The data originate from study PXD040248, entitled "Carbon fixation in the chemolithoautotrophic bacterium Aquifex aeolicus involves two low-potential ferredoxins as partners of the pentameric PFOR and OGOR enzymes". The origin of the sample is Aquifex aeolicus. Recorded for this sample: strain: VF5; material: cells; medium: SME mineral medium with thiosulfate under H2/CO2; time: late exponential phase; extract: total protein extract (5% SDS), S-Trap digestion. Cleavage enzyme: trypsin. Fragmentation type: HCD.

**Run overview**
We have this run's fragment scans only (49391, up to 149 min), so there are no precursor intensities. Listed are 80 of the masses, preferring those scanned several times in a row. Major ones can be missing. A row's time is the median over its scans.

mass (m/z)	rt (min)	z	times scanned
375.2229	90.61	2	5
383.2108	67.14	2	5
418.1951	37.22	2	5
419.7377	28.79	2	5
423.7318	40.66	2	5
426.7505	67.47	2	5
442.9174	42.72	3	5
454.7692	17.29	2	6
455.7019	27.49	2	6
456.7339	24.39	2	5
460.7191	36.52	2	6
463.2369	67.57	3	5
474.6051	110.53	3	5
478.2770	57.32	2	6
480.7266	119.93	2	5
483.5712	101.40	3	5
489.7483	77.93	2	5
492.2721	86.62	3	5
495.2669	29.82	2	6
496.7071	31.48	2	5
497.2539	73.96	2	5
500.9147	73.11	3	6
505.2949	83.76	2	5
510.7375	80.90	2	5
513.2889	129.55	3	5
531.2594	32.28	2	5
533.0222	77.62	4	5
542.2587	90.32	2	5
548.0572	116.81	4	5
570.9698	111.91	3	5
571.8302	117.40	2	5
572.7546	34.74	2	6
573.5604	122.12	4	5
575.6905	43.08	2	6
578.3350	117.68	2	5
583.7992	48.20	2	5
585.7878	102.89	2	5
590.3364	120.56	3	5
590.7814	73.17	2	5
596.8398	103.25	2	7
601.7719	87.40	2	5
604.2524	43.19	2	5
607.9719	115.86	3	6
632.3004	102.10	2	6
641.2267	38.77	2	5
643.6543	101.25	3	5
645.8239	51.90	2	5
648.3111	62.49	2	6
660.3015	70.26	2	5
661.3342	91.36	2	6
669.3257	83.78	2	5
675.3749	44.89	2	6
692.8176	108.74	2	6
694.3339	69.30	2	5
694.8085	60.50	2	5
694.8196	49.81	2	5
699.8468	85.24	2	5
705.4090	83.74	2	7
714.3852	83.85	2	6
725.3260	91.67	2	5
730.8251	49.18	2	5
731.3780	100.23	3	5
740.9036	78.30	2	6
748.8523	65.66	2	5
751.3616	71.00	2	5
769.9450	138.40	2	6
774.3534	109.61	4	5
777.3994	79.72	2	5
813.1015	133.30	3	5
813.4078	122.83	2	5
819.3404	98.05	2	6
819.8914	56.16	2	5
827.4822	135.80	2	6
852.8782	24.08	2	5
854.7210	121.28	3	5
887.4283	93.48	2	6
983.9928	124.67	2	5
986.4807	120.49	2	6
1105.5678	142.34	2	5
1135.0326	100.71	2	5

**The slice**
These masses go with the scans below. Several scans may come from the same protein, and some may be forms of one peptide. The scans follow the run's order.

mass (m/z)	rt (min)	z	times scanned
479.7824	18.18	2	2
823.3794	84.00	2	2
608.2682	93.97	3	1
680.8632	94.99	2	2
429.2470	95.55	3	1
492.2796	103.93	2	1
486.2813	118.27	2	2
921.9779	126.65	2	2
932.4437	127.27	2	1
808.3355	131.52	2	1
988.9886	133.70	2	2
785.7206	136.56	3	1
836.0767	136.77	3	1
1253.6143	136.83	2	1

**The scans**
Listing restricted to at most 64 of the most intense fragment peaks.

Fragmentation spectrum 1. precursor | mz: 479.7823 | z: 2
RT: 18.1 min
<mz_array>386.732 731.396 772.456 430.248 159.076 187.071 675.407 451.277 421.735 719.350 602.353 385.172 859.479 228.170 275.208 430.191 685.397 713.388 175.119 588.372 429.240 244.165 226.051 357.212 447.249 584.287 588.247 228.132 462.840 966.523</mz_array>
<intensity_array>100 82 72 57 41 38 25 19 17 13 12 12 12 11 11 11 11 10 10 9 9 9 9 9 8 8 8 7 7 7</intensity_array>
Peaks accounted for:
  602.353 y5
  731.396 y6
  859.479 y7
  430.248 y7²⁺
  228.170 b2
  357.212 b3
  713.388 b6
  421.735 y7-NH3²⁺
Rank 1: VKEEVQVK
Chance of being right: 0.95

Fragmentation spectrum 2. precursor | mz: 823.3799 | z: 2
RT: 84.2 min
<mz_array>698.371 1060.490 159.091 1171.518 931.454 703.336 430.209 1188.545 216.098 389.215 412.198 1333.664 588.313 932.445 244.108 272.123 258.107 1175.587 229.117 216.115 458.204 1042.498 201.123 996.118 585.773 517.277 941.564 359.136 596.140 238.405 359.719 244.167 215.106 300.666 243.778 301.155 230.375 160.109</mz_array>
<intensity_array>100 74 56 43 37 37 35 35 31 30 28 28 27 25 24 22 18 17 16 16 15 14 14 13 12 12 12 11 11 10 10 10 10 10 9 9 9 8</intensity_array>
Peaks accounted for:
  389.215 y3
  517.277 y4
  588.313 y5
  703.336 y6
  931.454 y8
  1060.490 y9
  1188.545 y10
  215.106 b2
  272.123 b3
  458.204 b4
  1042.498 y9-H2O
  1171.518 y10-NH3
  585.773 y10-H2O²⁺
  430.209 a4
  201.123 internal DL-CO
  216.115 internal GW-CO
  229.117 internal DL
  244.108 internal GW
  258.107 internal QE
  359.136 internal DGW
  159.091 imm(W)
Rank 1: VDGWQEDLDAQNQK
Chance of being right: 0.99

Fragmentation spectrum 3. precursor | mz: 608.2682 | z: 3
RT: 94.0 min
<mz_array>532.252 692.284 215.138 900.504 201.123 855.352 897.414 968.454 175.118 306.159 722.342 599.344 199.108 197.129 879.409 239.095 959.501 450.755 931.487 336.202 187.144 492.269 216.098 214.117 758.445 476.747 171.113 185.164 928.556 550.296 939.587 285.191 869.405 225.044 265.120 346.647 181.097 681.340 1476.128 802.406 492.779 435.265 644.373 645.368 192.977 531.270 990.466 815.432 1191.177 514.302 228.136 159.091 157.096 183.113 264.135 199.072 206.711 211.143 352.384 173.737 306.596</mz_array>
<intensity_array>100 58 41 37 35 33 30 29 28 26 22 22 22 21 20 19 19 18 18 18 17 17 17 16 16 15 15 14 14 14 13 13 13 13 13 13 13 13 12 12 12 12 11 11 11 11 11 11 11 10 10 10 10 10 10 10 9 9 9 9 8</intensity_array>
Peaks accounted for:
  175.118 y1
  306.159 y2
  532.252 y4
  692.284 y5
  346.647 y5²⁺
  855.352 y6
  336.202 b3
  435.265 b4
  550.296 b5
  681.340 b6
  897.414 b8
  968.454 b9
  879.409 b8-H2O
Rank 1: VVHVDMSEAYC[+57.0215]PEMR
Chance of being right: 0.99

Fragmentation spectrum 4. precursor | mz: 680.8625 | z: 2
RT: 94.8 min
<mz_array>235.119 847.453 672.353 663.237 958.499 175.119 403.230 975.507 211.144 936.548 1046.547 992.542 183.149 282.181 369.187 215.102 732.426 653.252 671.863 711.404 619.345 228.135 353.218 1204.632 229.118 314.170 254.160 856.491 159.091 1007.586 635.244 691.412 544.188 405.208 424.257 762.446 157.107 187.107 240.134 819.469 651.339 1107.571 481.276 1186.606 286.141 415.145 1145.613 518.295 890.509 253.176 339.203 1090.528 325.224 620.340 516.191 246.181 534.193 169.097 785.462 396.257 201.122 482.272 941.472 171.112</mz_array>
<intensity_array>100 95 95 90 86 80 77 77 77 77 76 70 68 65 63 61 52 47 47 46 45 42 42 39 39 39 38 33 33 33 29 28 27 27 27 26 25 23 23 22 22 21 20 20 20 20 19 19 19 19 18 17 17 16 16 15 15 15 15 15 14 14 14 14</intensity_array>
Peaks accounted for:
  175.119 y1
  403.230 y3
  992.542 y8
  1107.571 y9
  1204.632 y10
  254.160 b2
  369.187 b3
  482.272 b4
  958.499 b8
  1186.606 b10
  157.107 y1-H2O
  975.507 y8-NH3
  1090.528 y9-NH3
  941.472 b8-NH3
  671.863 parent-H2O²⁺
  672.353 parent-NH3²⁺
Rank 1: RPDLIFTDVER
Chance of being right: 0.99

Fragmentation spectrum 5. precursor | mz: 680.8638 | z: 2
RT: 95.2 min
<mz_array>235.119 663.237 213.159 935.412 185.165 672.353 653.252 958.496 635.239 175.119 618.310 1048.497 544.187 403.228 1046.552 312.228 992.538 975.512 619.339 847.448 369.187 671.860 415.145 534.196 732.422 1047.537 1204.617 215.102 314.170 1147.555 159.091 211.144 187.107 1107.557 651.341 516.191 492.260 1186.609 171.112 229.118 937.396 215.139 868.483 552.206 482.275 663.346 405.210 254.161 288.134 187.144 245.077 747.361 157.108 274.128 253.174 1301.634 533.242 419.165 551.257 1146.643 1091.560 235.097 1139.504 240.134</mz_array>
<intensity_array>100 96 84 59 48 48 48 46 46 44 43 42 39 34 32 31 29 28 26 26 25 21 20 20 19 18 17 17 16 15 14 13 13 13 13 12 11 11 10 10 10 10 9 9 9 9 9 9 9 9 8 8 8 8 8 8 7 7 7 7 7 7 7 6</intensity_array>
Same precursor as scan 4 and at about the same time. Recurring here: scan 4's b4, b8, b10, y1, y3, y8, y9 and y10.
Peaks accounted for:
  175.119 y1
  403.228 y3
  992.538 y8
  1107.557 y9
  1204.617 y10
  254.161 b2
  369.187 b3
  482.275 b4
  958.496 b8
  1186.609 b10
  157.108 y1-H2O
  975.512 y8-NH3
  671.860 parent-H2O²⁺
  672.353 parent-NH3²⁺
Rank 1: RPDLIFTDVER
Chance of being right: 0.99

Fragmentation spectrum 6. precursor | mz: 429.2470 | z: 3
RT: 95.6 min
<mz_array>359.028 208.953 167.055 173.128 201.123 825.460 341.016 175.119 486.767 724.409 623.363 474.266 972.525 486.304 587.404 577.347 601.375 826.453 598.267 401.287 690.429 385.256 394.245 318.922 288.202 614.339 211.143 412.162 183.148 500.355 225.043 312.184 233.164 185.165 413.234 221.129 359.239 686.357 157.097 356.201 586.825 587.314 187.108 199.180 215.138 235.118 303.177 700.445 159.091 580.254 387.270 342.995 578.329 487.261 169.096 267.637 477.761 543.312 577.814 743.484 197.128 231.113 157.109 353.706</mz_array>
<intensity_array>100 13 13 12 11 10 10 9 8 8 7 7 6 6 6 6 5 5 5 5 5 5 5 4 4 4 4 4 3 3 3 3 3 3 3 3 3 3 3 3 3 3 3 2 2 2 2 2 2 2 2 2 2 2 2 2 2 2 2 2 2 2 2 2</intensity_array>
Peaks accounted for:
  175.119 y1
  288.202 y2
  385.256 y3
  486.304 y4
  623.363 y5
  312.184 y5²⁺
  724.409 y6
  825.460 y7
  413.234 y7²⁺
  972.525 y8
  486.767 y8²⁺
  543.312 y9²⁺
  586.825 y10²⁺
  201.123 b2
  157.109 y1-H2O
  303.177 y5-H2O²⁺
  353.706 y6-H2O²⁺
  477.761 y8-H2O²⁺
  577.814 y10-H2O²⁺
  173.128 a2
Rank 1: ISLFTTHTPLR
Chance of being right: 0.99

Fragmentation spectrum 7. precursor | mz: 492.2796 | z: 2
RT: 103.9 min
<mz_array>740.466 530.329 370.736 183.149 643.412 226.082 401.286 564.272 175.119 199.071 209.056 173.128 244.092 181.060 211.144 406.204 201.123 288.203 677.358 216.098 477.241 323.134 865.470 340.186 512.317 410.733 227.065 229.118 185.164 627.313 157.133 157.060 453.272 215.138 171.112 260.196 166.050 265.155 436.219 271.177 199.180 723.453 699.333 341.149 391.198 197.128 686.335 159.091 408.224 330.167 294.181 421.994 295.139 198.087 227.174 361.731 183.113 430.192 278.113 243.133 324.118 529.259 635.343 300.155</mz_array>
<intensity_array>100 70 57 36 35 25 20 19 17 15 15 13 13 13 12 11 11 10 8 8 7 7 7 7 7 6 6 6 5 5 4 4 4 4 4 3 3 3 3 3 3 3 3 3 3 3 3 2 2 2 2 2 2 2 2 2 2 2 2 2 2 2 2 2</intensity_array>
Peaks accounted for:
  175.119 y1
  288.203 y2
  401.286 y3
  530.329 y4
  643.412 y5
  740.466 y6
  370.736 y6²⁺
  244.092 b2
  341.149 b3
  271.177 y2-NH3
  512.317 y4-H2O
  361.731 y6-H2O²⁺
  226.082 b2-H2O
  227.065 b2-NH3
  323.134 b3-H2O
  324.118 b3-NH3
  436.219 b4-H2O
  216.098 a2
  183.149 internal PI-CO
  199.180 internal LL-CO
  211.144 internal PI
  215.138 internal IE-CO
  227.174 internal LL
  243.133 internal IE
  340.186 internal PIE
  453.272 internal PIEL
Rank 1: ENPIELLR
Chance of being right: 0.99
Another precursor seems to contribute: TVEVAEGILSAGSSR (3+), giving b2 201.123, b3 330.167, y4 406.204, y5 477.241, y6 564.272, y7 677.358, b7 686.335

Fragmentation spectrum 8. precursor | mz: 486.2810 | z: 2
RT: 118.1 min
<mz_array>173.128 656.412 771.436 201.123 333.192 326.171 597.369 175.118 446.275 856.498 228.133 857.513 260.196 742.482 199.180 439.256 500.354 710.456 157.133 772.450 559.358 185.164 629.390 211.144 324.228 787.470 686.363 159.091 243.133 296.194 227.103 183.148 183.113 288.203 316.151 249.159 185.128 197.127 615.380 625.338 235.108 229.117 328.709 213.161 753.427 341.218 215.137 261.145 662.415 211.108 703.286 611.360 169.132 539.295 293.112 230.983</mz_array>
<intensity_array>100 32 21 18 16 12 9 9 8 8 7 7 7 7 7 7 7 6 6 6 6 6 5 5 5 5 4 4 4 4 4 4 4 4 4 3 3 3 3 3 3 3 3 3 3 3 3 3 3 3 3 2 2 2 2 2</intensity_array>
Peaks accounted for:
  333.192 y2
  446.275 y3
  559.358 y4
  656.412 y5
  328.709 y5²⁺
  771.436 y6
  201.123 b2
  316.151 b3
  753.427 y6-H2O
  183.113 b2-H2O
  173.128 a2
  183.148 internal PL-CO
  211.144 internal PL
  229.117 internal ID
  324.228 internal PLL
  326.171 internal IDP
  439.256 internal IDPL
  159.091 imm(W)
Rank 1: SIDPLLWK
Chance of being right: 0.99

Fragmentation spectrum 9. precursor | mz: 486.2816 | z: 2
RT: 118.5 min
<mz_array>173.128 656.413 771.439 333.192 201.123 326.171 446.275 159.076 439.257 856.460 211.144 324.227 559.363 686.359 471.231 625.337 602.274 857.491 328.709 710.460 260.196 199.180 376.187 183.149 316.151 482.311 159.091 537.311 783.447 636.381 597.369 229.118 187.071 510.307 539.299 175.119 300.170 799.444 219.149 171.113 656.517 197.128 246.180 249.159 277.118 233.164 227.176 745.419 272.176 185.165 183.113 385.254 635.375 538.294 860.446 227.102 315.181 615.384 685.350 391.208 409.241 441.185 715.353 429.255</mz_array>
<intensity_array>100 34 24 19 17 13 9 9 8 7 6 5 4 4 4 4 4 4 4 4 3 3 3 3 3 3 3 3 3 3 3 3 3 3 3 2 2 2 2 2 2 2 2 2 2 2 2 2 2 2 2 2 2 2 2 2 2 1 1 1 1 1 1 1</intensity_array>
The same precursor as scan 8 and at about the same time. Recurring here: scan 8's b2, b3, y2, y3, y4, y5, y5²⁺ and y6.
Peaks accounted for:
  333.192 y2
  446.275 y3
  559.363 y4
  656.413 y5
  328.709 y5²⁺
  771.439 y6
  201.123 b2
  316.151 b3
  315.181 y2-H2O
  429.255 y3-NH3
  183.113 b2-H2O
  173.128 a2
  183.149 internal PL-CO
  199.180 internal LL-CO
  211.144 internal PL
  227.176 internal LL
  229.118 internal ID
  272.176 internal LW-CO
  300.170 internal LW
  324.227 internal PLL
  326.171 internal IDP
  439.257 internal IDPL
  510.307 internal PLLW
  159.091 imm(W)
Rank 1: SIDPLLWK
Chance of being right: 0.99

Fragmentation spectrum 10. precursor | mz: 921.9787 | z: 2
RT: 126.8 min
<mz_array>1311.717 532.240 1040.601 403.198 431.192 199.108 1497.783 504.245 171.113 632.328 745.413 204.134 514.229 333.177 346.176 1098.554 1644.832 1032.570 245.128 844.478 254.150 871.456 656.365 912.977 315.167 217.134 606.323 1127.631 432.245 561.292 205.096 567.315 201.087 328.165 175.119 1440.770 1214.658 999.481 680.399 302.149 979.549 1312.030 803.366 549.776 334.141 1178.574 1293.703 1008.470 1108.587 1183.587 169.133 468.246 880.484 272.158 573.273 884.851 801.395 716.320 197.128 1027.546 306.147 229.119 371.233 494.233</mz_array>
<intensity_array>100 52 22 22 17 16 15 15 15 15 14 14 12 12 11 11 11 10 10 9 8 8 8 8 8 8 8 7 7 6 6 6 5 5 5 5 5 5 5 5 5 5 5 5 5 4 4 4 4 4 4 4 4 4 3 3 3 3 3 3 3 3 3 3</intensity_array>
Peaks accounted for:
  204.134 y2
  333.177 y3
  432.245 y4
  561.292 y5
  632.328 y6
  745.413 y7
  844.478 y8
  1040.601 y10
  1127.631 y11
  1214.658 y12
  1311.717 y13
  656.365 y13²⁺
  1440.770 y14
  1497.783 y15
  871.456 y17²⁺
  199.108 b2
  346.176 b3
  403.198 b4
  532.240 b5
  716.320 b7
  803.366 b8
  999.481 b10
  1098.554 b11
  315.167 y3-H2O
  1293.703 y13-H2O
  328.165 b3-H2O
  514.229 b5-H2O
  171.113 a2
  504.245 a5
  912.977 parent-H2O²⁺
  169.133 internal PV-CO
  197.128 internal PV
  201.087 internal AE
  205.096 internal FG
  217.134 internal PF-CO
  229.119 internal EV
  245.128 internal PF
  302.149 internal PFG
  334.141 internal FGE
  431.192 internal PFGE
  468.246 internal PSSPV
  567.315 internal PSSPVV
Rank 1: TPFGEPSSPVVIAEVEGK
Chance of being right: 0.99

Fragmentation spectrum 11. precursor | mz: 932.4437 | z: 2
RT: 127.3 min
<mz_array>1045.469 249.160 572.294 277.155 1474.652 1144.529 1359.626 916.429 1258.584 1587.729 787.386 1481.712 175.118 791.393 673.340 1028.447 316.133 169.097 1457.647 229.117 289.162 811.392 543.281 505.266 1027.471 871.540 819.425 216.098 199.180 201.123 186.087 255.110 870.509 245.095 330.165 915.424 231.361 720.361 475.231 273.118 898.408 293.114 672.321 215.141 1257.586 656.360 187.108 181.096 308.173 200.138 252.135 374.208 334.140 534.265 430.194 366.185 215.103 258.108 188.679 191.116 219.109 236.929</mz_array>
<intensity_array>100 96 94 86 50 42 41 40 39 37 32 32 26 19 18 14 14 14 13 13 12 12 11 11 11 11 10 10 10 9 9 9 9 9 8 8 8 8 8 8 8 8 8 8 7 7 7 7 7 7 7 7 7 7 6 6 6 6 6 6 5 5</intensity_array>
Peaks accounted for:
  175.118 y1
  289.162 y2
  572.294 y4
  673.340 y5
  787.386 y6
  916.429 y7
  1045.469 y8
  1144.529 y9
  1258.584 y10
  1359.626 y11
  1474.652 y12
  1587.729 y13
  277.155 b2
  505.266 b4
  720.361 b6
  819.425 b7
  898.408 y7-H2O
  1027.471 y8-H2O
  1028.447 y8-NH3
  1457.647 y12-NH3
  249.160 a2
  201.123 internal LD-CO
  216.098 internal TN
  229.117 internal LD
  330.165 internal LDT
  430.194 internal DTNV
Rank 1: YLLDTNVEENTPWNR
Chance of being right: 0.99

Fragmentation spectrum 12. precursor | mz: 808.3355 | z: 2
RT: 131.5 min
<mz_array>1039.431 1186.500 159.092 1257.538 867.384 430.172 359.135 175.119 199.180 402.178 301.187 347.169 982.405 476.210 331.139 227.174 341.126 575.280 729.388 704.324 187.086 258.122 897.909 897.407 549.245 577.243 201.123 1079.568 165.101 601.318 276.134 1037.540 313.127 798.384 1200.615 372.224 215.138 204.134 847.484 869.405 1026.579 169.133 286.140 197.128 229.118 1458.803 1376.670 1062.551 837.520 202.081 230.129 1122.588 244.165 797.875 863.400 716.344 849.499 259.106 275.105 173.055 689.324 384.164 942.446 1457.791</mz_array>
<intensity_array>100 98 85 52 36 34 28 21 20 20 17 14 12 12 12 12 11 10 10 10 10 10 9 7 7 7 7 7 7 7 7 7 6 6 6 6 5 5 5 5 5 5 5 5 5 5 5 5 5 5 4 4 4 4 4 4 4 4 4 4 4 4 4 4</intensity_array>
Peaks accounted for:
  175.119 y1
  347.169 y3
  476.210 y4
  575.280 y5
  704.324 y6
  867.384 y7
  982.405 y8
  1039.431 y9
  1186.500 y10
  1257.538 y11
  173.055 b2
  359.135 b3
  430.172 b4
  577.243 b5
  341.126 b3-H2O
  331.139 a3
  402.178 a4
  549.245 a5
  201.123 internal EV-CO
  229.118 internal EV
  230.129 internal WA-CO
  258.122 internal WA
  276.134 internal AFG
  286.140 internal VEG
  159.092 imm(W)
Rank 1: N[+0.9840]GWAFGDYEVEGDR
Chance of being right: 0.98

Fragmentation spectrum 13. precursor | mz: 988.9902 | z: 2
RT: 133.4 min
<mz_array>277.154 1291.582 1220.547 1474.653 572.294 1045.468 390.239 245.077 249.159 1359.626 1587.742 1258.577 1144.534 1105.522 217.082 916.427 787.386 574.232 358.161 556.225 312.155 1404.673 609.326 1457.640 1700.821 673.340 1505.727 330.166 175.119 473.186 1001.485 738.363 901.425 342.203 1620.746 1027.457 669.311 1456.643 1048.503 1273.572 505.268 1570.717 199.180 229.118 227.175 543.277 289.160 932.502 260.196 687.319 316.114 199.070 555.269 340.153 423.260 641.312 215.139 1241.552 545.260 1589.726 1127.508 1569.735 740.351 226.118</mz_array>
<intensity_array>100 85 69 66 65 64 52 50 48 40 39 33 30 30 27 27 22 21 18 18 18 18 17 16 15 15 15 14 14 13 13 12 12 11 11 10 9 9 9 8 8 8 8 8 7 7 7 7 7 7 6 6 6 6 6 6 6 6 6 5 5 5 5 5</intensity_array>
Relative to scan 11, this peptide measures about 113.09 Da heavier. Shared peaks include that scan's y6, y7, y8, y9, y10, y11, y12 and y13. Moved by the same mass: that scan's b2 to 390.239 (b3 here), b7 to 932.502 (b8 here).
Peaks accounted for:
  175.119 y1
  289.160 y2
  572.294 y4
  673.340 y5
  787.386 y6
  916.427 y7
  1045.468 y8
  1144.534 y9
  1258.577 y10
  1359.626 y11
  1474.653 y12
  1587.742 y13
  1700.821 y14
  277.154 b2
  390.239 b3
  932.502 b8
  555.269 y4-NH3
  1027.457 y8-H2O
  1127.508 y9-NH3
  1241.552 y10-NH3
  1456.643 y12-H2O
  1569.735 y13-H2O
  1570.717 y13-NH3
  249.159 a2
  199.070 internal DT-H2O
  199.180 internal LL-CO
  217.082 internal DT
  227.175 internal LL
  229.118 internal LD
  312.155 internal LDT-H2O
  330.166 internal LDT
  342.203 internal LLD
  358.161 internal VEE
  505.268 internal YLLD
Rank 1: LYLLDTNVEENTPWNR
Chance of being right: 0.99

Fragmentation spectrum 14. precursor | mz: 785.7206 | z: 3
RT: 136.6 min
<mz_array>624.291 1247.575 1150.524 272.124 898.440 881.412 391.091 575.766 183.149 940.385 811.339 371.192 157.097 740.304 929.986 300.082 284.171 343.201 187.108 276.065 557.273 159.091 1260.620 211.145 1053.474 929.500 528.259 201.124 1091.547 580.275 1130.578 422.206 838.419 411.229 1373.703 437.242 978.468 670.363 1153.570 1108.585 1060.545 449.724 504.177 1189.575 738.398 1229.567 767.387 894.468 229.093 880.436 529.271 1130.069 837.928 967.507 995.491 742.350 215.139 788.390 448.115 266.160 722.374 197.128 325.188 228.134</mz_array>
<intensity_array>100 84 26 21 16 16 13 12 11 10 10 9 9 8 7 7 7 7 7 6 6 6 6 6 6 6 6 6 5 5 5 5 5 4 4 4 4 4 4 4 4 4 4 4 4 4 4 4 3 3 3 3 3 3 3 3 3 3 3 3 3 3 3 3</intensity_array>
Peaks accounted for:
  422.206 y4
  580.275 y6
  740.304 y7
  811.339 y8
  940.385 y9
  1053.474 y10
  1150.524 y11
  575.766 y11²⁺
  1247.575 y12
  624.291 y12²⁺
  157.097 b2
  272.124 b3
  371.192 b4
  557.273 b5
  898.440 b8
  995.491 b9
  1108.585 b10
  1229.567 y12-H2O
  880.436 b8-H2O
  881.412 b8-NH3
  978.468 b9-NH3
  1091.547 b10-NH3
  183.149 internal PL-CO
  211.145 internal PL
  228.134 internal LN
  229.093 internal NN
  325.188 internal NPL
  437.242 internal PPLE
  528.259 internal WLNN
  159.091 imm(W)
Rank 1: GVDVWLNNPLPPLEAC[+57.0215]GTSGMK
Chance of being right: 0.99

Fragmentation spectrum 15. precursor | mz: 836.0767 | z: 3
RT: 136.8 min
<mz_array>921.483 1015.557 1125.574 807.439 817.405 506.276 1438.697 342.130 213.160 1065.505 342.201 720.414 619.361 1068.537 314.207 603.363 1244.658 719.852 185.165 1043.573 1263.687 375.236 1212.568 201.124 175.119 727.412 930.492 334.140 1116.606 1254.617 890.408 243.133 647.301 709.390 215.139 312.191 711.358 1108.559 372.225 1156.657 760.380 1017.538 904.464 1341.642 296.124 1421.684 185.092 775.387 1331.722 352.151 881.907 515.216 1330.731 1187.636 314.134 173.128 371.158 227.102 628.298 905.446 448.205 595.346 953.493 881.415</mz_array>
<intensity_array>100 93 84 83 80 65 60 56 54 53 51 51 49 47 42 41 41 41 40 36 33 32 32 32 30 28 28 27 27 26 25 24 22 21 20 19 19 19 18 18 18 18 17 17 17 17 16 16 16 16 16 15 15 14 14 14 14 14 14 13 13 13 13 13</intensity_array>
Peaks accounted for:
  175.119 y1
  375.236 y3
  506.276 y4
  619.361 y5
  720.414 y6
  807.439 y7
  921.483 y8
  1125.574 y10
  1254.617 y11
  1341.642 y12
  719.852 y13²⁺
  890.408 y16²⁺
  213.160 b2
  342.201 b3
  953.493 b9
  904.464 y8-NH3
  1421.684 y13-NH3
  881.415 y16-H2O²⁺
  881.907 y16-NH3²⁺
  595.346 b6-H2O
  709.390 b7-H2O
  185.165 a2
  314.207 a3
  173.128 internal SL-CO
  185.092 internal PS
  201.124 internal SL
  215.139 internal TI
  227.102 internal PE
  243.133 internal LE
  296.124 internal PSE-H2O
  314.134 internal PSE
  334.140 internal EGF
  342.130 internal PED
  371.158 internal PSEG
Rank 1: VLELGTNPEDPSEGFNSTIMSLR
Chance of being right: 0.99

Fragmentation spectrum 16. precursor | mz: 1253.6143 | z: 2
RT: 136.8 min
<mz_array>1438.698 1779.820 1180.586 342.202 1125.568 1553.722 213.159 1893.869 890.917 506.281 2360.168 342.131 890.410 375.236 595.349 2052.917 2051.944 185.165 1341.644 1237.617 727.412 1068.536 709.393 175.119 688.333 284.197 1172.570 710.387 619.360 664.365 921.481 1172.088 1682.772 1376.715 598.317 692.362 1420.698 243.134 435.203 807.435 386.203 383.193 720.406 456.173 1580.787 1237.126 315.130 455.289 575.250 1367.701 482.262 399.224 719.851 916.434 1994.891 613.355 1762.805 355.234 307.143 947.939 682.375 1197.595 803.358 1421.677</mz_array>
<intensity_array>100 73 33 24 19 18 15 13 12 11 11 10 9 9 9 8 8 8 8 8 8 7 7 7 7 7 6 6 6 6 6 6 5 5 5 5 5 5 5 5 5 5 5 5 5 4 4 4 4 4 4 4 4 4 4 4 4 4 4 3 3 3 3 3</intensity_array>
Same neutral mass as scan 15, in a different charge state and at about the same time. The peaks in common include that scan's y5, y6, y7, y8, y10, y12, y13²⁺ and y16²⁺.
Peaks accounted for:
  175.119 y1
  375.236 y3
  506.281 y4
  619.360 y5
  720.406 y6
  807.435 y7
  921.481 y8
  1125.568 y10
  1341.644 y12
  1438.698 y13
  719.851 y13²⁺
  1553.722 y14
  1682.772 y15
  1779.820 y16
  890.410 y16²⁺
  1893.869 y17
  1994.891 y18
  2051.944 y19
  213.159 b2
  342.202 b3
  455.289 b4
  613.355 b6
  1068.536 b10
  1420.698 y13-H2O
  1421.677 y13-NH3
  1762.805 y16-NH3
  595.349 b6-H2O
  709.393 b7-H2O
  185.165 a2
  243.134 internal LE
  342.131 internal PED
  386.203 internal LGTN
  456.173 internal NPED
  890.917 y16²⁺+i
Rank 1: VLELGTNPEDPSEGFNSTIMSLR
Chance of being right: 0.99

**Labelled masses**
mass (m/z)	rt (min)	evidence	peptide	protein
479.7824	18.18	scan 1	VKEEVQVK	aq_568
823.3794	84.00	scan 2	VDGWQEDLDAQNQK	glgP
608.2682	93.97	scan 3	VVHVDMSEAYC[+57.0215]PEMR	aq_568
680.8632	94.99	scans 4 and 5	RPDLIFTDVER	glgP
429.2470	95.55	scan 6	ISLFTTHTPLR	glgP
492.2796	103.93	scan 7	ENPIELLR	glgP
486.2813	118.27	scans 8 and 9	SIDPLLWK	glgP
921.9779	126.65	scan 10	TPFGEPSSPVVIAEVEGK	aq_568
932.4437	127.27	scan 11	YLLDTNVEENTPWNR	glgP
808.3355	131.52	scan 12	N[+0.9840]GWAFGDYEVEGDR	glgP
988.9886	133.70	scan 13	LYLLDTNVEENTPWNR	glgP
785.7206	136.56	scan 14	GVDVWLNNPLPPLEAC[+57.0215]GTSGMK	glgP
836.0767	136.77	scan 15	VLELGTNPEDPSEGFNSTIMSLR	glgP
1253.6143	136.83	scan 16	VLELGTNPEDPSEGFNSTIMSLR	glgP

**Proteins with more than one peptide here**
- Scans 1, 3 and 10: 3 peptides of Probable 6-oxopurine nucleoside phosphorylase (aq_568, O66839). These scans cover residues 18-43 and 138-152 of its 277 residues.
- Scans 2, 4, 5, 6, 7, 8, 9, 11, 12, 13, 14, 15 and 16: 10 peptides of Glycogen phosphorylase (glgP, O66932). These scans cover residues 31-38, 42-49, 148-161, 202-217, 291-301, 330-352, 491-501, 565-586 and 610-623 of its 692 residues.